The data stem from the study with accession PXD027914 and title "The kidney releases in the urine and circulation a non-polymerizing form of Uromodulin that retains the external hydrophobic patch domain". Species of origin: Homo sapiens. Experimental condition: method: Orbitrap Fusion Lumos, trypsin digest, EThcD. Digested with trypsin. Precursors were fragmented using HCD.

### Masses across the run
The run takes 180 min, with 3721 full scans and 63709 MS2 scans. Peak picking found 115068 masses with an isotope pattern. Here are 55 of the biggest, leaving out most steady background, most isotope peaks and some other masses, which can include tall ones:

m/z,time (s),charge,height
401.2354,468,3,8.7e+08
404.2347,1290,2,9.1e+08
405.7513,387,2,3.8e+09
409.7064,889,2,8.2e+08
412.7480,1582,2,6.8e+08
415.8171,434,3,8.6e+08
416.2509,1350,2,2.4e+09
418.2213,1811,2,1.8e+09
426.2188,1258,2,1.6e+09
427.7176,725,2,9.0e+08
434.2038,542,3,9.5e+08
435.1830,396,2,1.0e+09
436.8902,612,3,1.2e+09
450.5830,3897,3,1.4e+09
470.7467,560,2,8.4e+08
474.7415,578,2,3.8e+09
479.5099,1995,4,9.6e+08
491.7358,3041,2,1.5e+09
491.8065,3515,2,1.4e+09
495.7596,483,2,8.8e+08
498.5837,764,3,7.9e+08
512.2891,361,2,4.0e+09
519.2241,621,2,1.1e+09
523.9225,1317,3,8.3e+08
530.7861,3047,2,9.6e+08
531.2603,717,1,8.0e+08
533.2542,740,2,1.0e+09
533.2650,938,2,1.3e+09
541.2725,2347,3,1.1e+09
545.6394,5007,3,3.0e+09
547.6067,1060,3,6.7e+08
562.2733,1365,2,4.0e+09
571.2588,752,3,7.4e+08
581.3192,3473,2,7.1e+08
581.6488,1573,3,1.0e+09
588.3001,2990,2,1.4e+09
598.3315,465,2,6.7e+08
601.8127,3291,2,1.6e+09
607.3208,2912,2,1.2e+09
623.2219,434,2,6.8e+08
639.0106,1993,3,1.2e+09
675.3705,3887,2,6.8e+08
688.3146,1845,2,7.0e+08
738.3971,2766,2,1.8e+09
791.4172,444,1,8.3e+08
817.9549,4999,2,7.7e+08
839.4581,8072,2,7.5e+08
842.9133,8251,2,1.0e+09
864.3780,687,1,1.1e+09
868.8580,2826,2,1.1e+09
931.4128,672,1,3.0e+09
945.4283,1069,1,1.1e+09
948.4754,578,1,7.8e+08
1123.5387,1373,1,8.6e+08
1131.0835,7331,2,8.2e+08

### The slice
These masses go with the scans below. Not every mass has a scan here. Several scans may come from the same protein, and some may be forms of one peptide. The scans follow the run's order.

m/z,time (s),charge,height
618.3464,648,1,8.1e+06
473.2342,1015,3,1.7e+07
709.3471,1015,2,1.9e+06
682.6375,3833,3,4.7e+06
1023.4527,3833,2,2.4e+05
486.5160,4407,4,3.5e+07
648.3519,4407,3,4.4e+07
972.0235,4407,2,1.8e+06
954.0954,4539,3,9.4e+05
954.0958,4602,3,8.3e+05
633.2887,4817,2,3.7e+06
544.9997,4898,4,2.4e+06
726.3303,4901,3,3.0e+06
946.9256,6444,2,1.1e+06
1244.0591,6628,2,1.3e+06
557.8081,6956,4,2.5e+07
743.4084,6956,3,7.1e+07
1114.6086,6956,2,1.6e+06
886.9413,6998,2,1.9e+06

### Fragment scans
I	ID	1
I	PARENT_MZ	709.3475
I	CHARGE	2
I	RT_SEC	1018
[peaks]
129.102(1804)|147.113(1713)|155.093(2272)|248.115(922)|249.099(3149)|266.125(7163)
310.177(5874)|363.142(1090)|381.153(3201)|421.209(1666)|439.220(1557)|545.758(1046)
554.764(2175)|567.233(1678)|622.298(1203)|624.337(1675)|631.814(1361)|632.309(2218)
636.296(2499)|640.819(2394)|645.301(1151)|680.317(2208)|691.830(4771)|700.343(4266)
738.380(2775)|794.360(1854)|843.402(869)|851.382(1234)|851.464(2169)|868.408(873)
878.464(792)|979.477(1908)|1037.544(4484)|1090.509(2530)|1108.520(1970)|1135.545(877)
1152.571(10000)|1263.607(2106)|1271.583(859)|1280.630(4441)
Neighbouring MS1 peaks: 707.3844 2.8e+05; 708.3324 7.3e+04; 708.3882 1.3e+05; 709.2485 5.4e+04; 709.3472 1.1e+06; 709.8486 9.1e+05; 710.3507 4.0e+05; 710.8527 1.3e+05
Peptide call: HQDWLNGKEYK - very strong
From: Immunoglobulin gamma-1 heavy chain (P0DOX5) (or a close relative)
Peak identities: 1152.571 (y9); 266.125 (b2); 310.177 (y2); 1037.544 (y8); 1280.630 (y10); 700.343 (prec-H2O^2); 381.153 (b3); 249.099 (b2-NH3); 738.380 (y6); 1090.509 (b9-H2O); 636.296 (b10^2); 640.819 (y10^2); 632.309 (y10-NH3^2); 680.317 (b5); 554.764 (b9^2); 851.464 (y7); 1263.607 (y10-NH3); 1108.520 (b9); 979.477 (b8); 794.360 (b6); 129.102 (y1-H2O); 147.113 (y1); 567.233 (b4); 624.337 (y5); 421.209 (y3-H2O); 439.220 (y3); 631.814 (y10-H2O^2); 851.382 (b7); 363.142 (b3-H2O); 545.758 (b9-H2O^2); 248.115 (b2-H2O); 1135.545 (y9-NH3); 1271.583 (b10)

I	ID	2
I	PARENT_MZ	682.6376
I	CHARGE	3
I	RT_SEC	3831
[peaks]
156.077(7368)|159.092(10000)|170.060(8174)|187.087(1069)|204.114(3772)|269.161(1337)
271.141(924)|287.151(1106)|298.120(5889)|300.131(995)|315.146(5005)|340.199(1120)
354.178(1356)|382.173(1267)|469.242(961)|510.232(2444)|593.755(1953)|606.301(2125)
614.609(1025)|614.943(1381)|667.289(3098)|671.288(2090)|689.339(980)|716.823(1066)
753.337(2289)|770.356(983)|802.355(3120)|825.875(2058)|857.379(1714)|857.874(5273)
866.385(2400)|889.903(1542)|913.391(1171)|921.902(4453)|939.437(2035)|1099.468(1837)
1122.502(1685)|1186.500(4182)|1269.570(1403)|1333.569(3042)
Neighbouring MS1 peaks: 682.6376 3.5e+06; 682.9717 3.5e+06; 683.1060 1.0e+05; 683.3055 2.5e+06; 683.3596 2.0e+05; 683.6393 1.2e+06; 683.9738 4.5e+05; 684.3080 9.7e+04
Peptide call: WQQGNVFSC[+57.0215]SVM[+15.9949]HEALH - very strong
From: Immunoglobulin gamma-1 heavy chain (P0DOX5) (or a close relative)
Peak identities: 159.092 (Imm-W); 156.077 (y1); 298.120 (b2-NH3); 857.874 (y15-NH3^2); 315.146 (b2); 921.902 (y16-NH3^2); 1186.500 (y10); 802.355 (y14^2); 667.289 (y11^2); 1333.569 (y11); 866.385 (y15^2); 753.337 (y6); 606.301 (y5); 939.437 (y8); 593.755 (y10^2); 1099.468 (y9); 857.379 (y15-H2O^2); 1122.502 (y10-CH4SO); 1269.570 (y11-CH4SO); 269.161 (y2); 340.199 (y3); 287.151 (a2); 716.823 (y12^2); 300.131 (QGN internal); 770.356 (y14-CH4SO^2); 689.339 (y6-CH4SO); 469.242 (y4); 271.141 (GNV internal)

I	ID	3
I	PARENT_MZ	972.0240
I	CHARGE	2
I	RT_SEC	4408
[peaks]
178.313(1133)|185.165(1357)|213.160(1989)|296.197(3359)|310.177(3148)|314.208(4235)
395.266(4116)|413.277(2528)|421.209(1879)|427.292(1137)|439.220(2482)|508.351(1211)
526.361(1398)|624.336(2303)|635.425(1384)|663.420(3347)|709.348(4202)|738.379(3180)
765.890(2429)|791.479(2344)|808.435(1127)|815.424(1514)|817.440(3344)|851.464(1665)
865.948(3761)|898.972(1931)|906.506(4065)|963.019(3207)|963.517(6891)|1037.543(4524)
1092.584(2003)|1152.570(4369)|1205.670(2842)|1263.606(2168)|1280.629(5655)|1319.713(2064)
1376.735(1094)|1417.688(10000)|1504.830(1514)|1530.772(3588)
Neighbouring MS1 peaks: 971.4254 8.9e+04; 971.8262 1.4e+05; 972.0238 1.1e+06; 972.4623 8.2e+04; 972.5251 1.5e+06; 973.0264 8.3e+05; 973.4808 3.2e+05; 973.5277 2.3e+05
Against scan 1, the neutral mass is about 525.35 Da heavier. Shared peaks include scan 1's y2, y3, y5, y6, y7, y8, y9 and y10. Shifted by that mass: that scan's b2 to 791.479 (b7 here), b3 to 906.506 (b8 here), b4 to 1092.584 (b9 here), b5 to 1205.670 (b10 here), b6 to 1319.713 (b11 here).
Peptide call: VLTVLHQDWLNGKEYK - very strong
From: Immunoglobulin gamma-1 heavy chain (P0DOX5) (or a close relative)
Peak identities: 1417.688 (y11); 963.517 (prec-NH3^2); 1280.629 (y10); 1037.543 (y8); 1152.570 (y9); 314.208 (b3); 709.348 (y11^2); 395.266 (b4-H2O); 906.506 (b8); 865.948 (y14^2); 1530.772 (y12); 296.197 (b3-H2O); 663.420 (b6); 817.440 (b14^2); 963.019 (prec-H2O^2); 738.379 (y6); 310.177 (y2); 1205.670 (b10); 413.277 (b4); 439.220 (y3); 765.890 (y12^2); 791.479 (b7); 624.336 (y5); 1263.606 (y10-NH3); 1319.713 (b11); 1092.584 (b9); 213.160 (b2); 898.972 (b15^2); 421.209 (y3-H2O); 851.464 (y7); 815.424 (y13^2); 1504.830 (b13); 526.361 (b5); 635.425 (a6); 185.165 (a2); 508.351 (b5-H2O); 427.292 (LTVL internal); 808.435 (b14-H2O^2); 1376.735 (b12)

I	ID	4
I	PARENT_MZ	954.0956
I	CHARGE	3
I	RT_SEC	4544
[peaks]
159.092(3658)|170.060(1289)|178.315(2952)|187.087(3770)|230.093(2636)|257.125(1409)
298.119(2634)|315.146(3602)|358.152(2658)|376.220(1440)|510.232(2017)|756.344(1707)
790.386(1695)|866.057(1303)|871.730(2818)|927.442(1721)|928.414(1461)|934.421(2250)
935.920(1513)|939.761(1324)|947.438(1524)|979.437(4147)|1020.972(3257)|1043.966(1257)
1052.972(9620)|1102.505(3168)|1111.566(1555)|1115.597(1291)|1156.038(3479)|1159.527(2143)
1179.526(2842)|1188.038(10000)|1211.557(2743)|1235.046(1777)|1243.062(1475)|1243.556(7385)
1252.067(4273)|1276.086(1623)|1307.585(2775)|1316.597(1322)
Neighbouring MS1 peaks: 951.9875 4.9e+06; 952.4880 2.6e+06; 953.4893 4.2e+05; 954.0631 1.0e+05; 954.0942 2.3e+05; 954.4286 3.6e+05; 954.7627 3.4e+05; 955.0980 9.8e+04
Peptide call: [+43.0058]-WQQGNVFSC[+57.0215]SVM[+15.9949]HEALHNHYTQK - moderate
From: Immunoglobulin gamma-1 heavy chain (P0DOX5) (or a close relative), if the peptide is right
Peak identities: 1188.038 (y20^2); 1052.972 (y17^2); 1243.556 (y21-NH3^2); 1252.067 (y21^2); 979.437 (y16^2); 159.092 (Imm-W); 1156.038 (y20-CH4SO^2); 1020.972 (y17-CH4SO^2); 1102.505 (y18^2); 1179.526 (y20-NH3^2); 1307.585 (y22-NH3^2); 358.152 (b2); 230.093 (b1); 1159.527 (y19^2); 927.442 (y7); 756.344 (b6); 790.386 (y6); 1111.566 (y9); 947.438 (y16-CH4SO^2); 935.920 (y15^2); 1243.062 (y21-H2O^2); 376.220 (y3); 257.125 (QQ internal); 1043.966 (y17-H2O^2)

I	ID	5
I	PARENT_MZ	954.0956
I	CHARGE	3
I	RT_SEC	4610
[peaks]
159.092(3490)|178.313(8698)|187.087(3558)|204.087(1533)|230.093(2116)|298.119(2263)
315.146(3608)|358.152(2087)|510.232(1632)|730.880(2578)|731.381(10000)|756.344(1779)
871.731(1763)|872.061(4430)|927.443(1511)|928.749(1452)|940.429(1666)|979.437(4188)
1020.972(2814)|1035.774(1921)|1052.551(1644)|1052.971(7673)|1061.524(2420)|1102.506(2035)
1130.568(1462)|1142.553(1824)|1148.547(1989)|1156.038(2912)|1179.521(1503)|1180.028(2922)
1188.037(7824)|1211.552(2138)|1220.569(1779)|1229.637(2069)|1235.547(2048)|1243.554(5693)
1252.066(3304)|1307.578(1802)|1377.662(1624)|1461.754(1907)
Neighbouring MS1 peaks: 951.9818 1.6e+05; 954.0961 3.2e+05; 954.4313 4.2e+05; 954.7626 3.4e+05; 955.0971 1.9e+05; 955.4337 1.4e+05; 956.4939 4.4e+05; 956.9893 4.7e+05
Peptide call: [+43.0058]-WQQGNVFSC[+57.0215]SVM[+15.9949]HEALHNHYTQK - very weak
From: Immunoglobulin gamma-1 heavy chain (P0DOX5) (or a close relative), if the peptide is right
Peak identities: 1188.037 (y20^2); 1052.971 (y17^2); 1243.554 (y21-NH3^2); 979.437 (y16^2); 159.092 (Imm-W); 1252.066 (y21^2); 1180.028 (y20-NH3^2 13C); 1156.038 (y20-CH4SO^2); 1020.972 (y17-CH4SO^2); 230.093 (b1); 358.152 (b2); 1102.506 (y18^2); 1307.578 (y22-NH3^2); 756.344 (b6); 1377.662 (y11); 927.443 (y7); 1179.521 (y20-NH3^2)

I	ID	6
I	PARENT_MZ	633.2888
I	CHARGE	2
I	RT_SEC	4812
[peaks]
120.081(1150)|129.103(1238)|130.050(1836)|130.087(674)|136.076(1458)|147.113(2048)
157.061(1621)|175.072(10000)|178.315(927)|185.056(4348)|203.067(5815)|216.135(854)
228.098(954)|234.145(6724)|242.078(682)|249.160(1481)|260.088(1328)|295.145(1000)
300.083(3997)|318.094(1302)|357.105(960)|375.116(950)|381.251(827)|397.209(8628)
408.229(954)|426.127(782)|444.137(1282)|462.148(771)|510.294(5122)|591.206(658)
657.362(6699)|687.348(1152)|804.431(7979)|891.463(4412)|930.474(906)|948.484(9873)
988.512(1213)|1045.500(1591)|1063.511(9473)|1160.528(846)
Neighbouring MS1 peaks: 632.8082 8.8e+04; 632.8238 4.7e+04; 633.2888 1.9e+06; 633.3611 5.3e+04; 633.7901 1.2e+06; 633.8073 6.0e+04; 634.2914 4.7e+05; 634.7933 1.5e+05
Peptide call: DSDGSFFLYSK - very strong
From: Immunoglobulin gamma-1 heavy chain (P0DOX5) (or a close relative)
Peak identities: 175.072 (a2); 948.484 (y8); 1063.511 (y9); 397.209 (y3); 804.431 (y6); 234.145 (y2); 657.362 (y5); 203.067 (b2); 510.294 (y4); 891.463 (y7); 185.056 (b2-H2O); 300.083 (b3-H2O); 147.113 (y1); 1045.500 (y9-H2O); 136.076 (Imm-Y); 260.088 (SDG internal); 318.094 (b3); 444.137 (b5-H2O); 129.103 (y1-H2O); 120.081 (Imm-F); 295.145 (FF internal); 357.105 (b4-H2O); 408.229 (FFL internal); 375.116 (b4); 930.474 (y8-H2O); 216.135 (y2-H2O); 462.148 (b5); 242.078 (SDG-H2O internal); 130.087 (y1-NH3); 591.206 (b6-H2O)

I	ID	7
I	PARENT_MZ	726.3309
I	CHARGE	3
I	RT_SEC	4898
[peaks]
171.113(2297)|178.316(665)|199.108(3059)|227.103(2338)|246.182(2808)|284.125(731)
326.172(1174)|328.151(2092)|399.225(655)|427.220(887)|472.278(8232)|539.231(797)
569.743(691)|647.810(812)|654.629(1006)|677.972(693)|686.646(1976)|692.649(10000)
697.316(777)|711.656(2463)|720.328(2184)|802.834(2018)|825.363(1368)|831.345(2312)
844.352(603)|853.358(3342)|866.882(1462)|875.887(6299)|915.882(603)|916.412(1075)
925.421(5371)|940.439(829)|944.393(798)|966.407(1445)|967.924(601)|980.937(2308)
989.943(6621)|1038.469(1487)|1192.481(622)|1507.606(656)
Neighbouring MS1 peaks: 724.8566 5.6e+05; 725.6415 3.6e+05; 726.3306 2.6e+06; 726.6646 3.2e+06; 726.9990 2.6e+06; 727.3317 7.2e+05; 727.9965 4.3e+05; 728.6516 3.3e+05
Peptide call: TPEVTC[+57.0215]VVVDVSHEDPEVK with a calcium ion in place of two protons (+37.947 Da); the site is not settled - strong
From: Immunoglobulin gamma-1 heavy chain (P0DOX5) (or a close relative)
Peak identities: 692.649 (y18^3); 472.278 (y4); 989.943 (y17^2); 875.887 (y15^2); 925.421 (y16^2); 853.358 (b15^2); 199.108 (b2); 246.182 (y2); 227.103 (PE internal); 980.937 (y17-H2O^2); 171.113 (a2); 720.328 (prec-H2O^3); 328.151 (b3); 1038.469 (y18^2); 866.882 (y15-H2O^2); 966.407 (b17^2); 825.363 (y14^2); 326.172 (PEV internal); 916.412 (y16-H2O^2); 427.220 (b4); 940.439 (y8); 399.225 (a4); 1192.481 (y10); 844.352 (b15-H2O^2)

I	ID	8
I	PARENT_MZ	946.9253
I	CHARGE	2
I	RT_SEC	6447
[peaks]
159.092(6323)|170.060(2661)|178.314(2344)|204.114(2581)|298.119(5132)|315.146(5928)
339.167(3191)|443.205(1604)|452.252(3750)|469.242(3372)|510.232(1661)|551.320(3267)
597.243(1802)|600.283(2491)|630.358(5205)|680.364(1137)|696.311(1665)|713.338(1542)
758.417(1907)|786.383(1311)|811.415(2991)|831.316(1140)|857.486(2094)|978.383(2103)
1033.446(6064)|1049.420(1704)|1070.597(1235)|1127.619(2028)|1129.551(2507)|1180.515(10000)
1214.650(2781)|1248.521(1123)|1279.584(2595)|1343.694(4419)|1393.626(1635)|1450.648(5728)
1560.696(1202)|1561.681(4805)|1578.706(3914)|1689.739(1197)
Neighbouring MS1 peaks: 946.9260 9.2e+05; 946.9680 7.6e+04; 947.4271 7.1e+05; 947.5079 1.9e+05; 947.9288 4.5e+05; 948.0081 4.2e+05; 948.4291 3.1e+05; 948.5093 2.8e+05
Compared with scan 2, the neutral mass is about 153.05 Da lighter. The peaks in common include scan 2's b2. Shifted by that mass: scan 2's y6 to 600.283 (y5 here), y8 to 786.383 (y7 here), y10 to 1033.446 (y9 here), y11 to 1180.515 (y10 here).
Peptide call: WQQGNVFSC[+57.0215]SVMHEAL - very strong
From: Immunoglobulin gamma-1 heavy chain (P0DOX5) (or a close relative)
Peak identities: 1180.515 (y10); 159.092 (Imm-W); 1033.446 (y9); 315.146 (b2); 1450.648 (y13); 298.119 (b2-NH3); 1561.681 (b13); 1578.706 (y14); 469.242 (y4); 1279.584 (y11); 600.283 (y5); 597.243 (b5-NH3); 696.311 (b6-NH3); 1393.626 (y12); 443.205 (b3); 713.338 (b6); 786.383 (y7); 1560.696 (y14-H2O); 1689.739 (y15-NH3)

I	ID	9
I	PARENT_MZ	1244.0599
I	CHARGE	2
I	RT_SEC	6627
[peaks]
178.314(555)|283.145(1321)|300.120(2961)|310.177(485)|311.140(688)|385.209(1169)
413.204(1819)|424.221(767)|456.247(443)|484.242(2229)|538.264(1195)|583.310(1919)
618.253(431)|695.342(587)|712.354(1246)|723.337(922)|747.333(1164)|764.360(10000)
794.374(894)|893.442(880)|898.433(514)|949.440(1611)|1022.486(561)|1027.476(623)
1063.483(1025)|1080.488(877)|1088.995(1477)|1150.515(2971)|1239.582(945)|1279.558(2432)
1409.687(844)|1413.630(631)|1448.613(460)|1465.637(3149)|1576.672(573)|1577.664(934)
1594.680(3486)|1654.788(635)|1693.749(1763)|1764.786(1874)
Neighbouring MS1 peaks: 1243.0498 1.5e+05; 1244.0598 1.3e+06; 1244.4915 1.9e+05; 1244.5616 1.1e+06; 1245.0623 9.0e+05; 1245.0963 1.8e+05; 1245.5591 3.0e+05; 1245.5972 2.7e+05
Peptide call: FYPSDIAVEWESNGQPENNYK - very strong
From: Immunoglobulin gamma-1 heavy chain (P0DOX5) (or a close relative)
Peak identities: 764.360 (y6); 1594.680 (y13); 1465.637 (y12); 1150.515 (y10); 300.120 (PSD internal); 1279.558 (y11); 484.242 (PSDIA internal); 583.310 (PSDIAV internal); 1764.786 (y15); 413.204 (PSDI internal); 1693.749 (y14); 949.440 (y8); 1088.995 (y19^2); 283.145 (a2); 538.264 (y4); 747.333 (y6-NH3); 1063.483 (y9); 1577.664 (y13-H2O 13C); 723.337 (b6); 794.374 (b7); 893.442 (b8); 1080.488 (y19-NH3^2); 424.221 (y3); 311.140 (b2); 695.342 (a6); 1576.672 (y13-H2O); 1022.486 (b9); 310.177 (y2); 1448.613 (y12-NH3); 618.253 (PENNY internal)

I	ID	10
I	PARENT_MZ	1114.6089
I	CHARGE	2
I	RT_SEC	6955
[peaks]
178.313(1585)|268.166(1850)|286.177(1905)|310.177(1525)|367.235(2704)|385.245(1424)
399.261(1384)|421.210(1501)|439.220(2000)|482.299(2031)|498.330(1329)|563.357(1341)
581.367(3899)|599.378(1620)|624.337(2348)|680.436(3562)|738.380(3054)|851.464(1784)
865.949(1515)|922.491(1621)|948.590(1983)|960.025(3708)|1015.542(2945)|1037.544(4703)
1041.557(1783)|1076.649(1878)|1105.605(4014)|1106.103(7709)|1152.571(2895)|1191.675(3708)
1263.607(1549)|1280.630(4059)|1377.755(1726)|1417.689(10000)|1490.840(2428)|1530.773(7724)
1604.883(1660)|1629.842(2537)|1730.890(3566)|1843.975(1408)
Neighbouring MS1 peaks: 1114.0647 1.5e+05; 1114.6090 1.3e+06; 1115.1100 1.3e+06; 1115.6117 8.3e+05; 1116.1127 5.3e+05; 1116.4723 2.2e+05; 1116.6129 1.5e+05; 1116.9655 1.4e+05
Against scan 3, the neutral mass is about 285.17 Da heavier. The peaks in common include that scan's y6, y7, y8, y9, y10, y11, y12 and y14^2. Moved by the same mass: scan 3's b2 to 498.330 (b5 here), b3 to 599.378 (b6 here), b6 to 948.590 (b9 here), b7 to 1076.649 (b10 here), b8 to 1191.675 (b11 here).
Peptide call: VVSVLTVLHQDWLNGKEYK - very strong
From: Immunoglobulin gamma-1 heavy chain (P0DOX5) (or a close relative)
Peak identities: 1417.689 (y11); 1530.773 (y12); 1106.103 (prec-NH3^2); 1037.544 (y8); 1280.630 (y10); 1105.605 (prec-H2O^2); 581.367 (b6-H2O); 960.025 (b17^2); 1191.675 (b11); 1730.890 (y14); 680.436 (b7-H2O); 738.380 (y6); 1015.542 (y17^2); 1152.571 (y9); 367.235 (b4-H2O); 1629.842 (y13); 1490.840 (b13); 624.337 (y5); 439.220 (y3); 948.590 (b9); 286.177 (b3); 1076.649 (b10); 268.166 (b3-H2O); 851.464 (y7); 1041.557 (b18^2); 1377.755 (b12); 1604.883 (b14); 922.491 (y15^2); 599.378 (b6); 1263.607 (y10-NH3); 310.177 (y2); 865.949 (y14^2); 421.210 (y3-H2O); 385.245 (b4); 1843.975 (y15); 399.261 (VSVL internal); 498.330 (b5)

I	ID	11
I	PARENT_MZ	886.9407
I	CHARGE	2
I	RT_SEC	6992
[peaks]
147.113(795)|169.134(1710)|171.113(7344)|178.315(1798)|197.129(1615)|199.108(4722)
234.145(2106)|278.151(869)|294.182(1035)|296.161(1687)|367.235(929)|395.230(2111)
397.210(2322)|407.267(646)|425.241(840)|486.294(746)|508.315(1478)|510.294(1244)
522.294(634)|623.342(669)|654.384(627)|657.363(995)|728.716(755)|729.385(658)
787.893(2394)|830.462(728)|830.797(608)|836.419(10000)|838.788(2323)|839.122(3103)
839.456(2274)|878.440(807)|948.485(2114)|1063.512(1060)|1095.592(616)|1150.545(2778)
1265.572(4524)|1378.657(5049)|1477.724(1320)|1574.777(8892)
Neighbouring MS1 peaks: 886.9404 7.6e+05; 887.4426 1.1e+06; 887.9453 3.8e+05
Relative to scan 6, the neutral mass is about 507.30 Da heavier. Shared peaks include that scan's y1, y2, y3, y4, y5, y8 and y9.
Peptide call: TPPVLDSDGSFFLYSK - very strong
From: Immunoglobulin gamma-1 heavy chain (P0DOX5) (or a close relative)
Peak identities: 836.419 (y15^2); 1574.777 (y14); 171.113 (a2); 1378.657 (y12); 199.108 (b2); 1265.572 (y11); 1150.545 (y10); 787.893 (y14^2); 397.210 (y3); 948.485 (y8); 395.230 (b4); 234.145 (y2); 169.134 (PV-CO internal); 296.161 (b3); 197.129 (PV internal); 508.315 (b5); 1477.724 (y13); 510.294 (y4); 1063.512 (y9); 294.182 (PPV internal); 657.363 (y5); 367.235 (a4); 278.151 (b3-H2O); 425.241 (PVLD internal); 147.113 (y1); 623.342 (b6); 407.267 (PPVL internal); 522.294 (PPVLD internal)

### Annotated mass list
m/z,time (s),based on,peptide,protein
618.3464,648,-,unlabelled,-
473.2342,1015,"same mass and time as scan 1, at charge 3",HQDWLNGKEYK,Immunoglobulin gamma-1 heavy chain (P0DOX5) (or a close relative)
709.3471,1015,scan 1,HQDWLNGKEYK,Immunoglobulin gamma-1 heavy chain (P0DOX5) (or a close relative)
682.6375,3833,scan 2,WQQGNVFSC[+57.0215]SVM[+15.9949]HEALH,Immunoglobulin gamma-1 heavy chain (P0DOX5) (or a close relative)
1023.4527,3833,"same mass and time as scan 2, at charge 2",WQQGNVFSC[+57.0215]SVM[+15.9949]HEALH,Immunoglobulin gamma-1 heavy chain (P0DOX5) (or a close relative)
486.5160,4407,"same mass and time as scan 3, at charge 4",VLTVLHQDWLNGKEYK,Immunoglobulin gamma-1 heavy chain (P0DOX5) (or a close relative)
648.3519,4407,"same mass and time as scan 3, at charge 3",VLTVLHQDWLNGKEYK,Immunoglobulin gamma-1 heavy chain (P0DOX5) (or a close relative)
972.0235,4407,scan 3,VLTVLHQDWLNGKEYK,Immunoglobulin gamma-1 heavy chain (P0DOX5) (or a close relative)
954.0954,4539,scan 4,[+43.0058]-WQQGNVFSC[+57.0215]SVM[+15.9949]HEALHNHYTQK (uncertain),"Immunoglobulin gamma-1 heavy chain (P0DOX5) (or a close relative), if the peptide is right"
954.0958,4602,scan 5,[+43.0058]-WQQGNVFSC[+57.0215]SVM[+15.9949]HEALHNHYTQK (only a guess),"Immunoglobulin gamma-1 heavy chain (P0DOX5) (or a close relative), if the peptide is right"
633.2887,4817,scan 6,DSDGSFFLYSK,Immunoglobulin gamma-1 heavy chain (P0DOX5) (or a close relative)
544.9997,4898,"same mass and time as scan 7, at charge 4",TPEVTC[+57.0215]VVVDVSHEDPEVK + a calcium ion in place of two protons (+37.947 Da) (site open),Immunoglobulin gamma-1 heavy chain (P0DOX5) (or a close relative)
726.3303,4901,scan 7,"TPEVTC[+57.0215]VVVDVSHEDPEVK, carrying a calcium ion in place of two protons (+37.947 Da) at an undetermined site",Immunoglobulin gamma-1 heavy chain (P0DOX5) (or a close relative)
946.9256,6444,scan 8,WQQGNVFSC[+57.0215]SVMHEAL,Immunoglobulin gamma-1 heavy chain (P0DOX5) (or a close relative)
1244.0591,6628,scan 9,FYPSDIAVEWESNGQPENNYK,Immunoglobulin gamma-1 heavy chain (P0DOX5) (or a close relative)
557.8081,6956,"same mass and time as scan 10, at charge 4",VVSVLTVLHQDWLNGKEYK,Immunoglobulin gamma-1 heavy chain (P0DOX5) (or a close relative)
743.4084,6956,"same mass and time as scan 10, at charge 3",VVSVLTVLHQDWLNGKEYK,Immunoglobulin gamma-1 heavy chain (P0DOX5) (or a close relative)
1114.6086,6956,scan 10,VVSVLTVLHQDWLNGKEYK,Immunoglobulin gamma-1 heavy chain (P0DOX5) (or a close relative)
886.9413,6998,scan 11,TPPVLDSDGSFFLYSK,Immunoglobulin gamma-1 heavy chain (P0DOX5) (or a close relative)

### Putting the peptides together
- Scans 1, 2, 3, 6, 7, 8, 9, 10 and 11: 9 peptides of Immunoglobulin gamma-1 heavy chain (P0DOX5). These scans cover residues 258-276, 304-322, 374-394, 396-411 and 419-435 of its 449 residues. Each could also come from a close relative. Scans 4 and 5 may belong here too.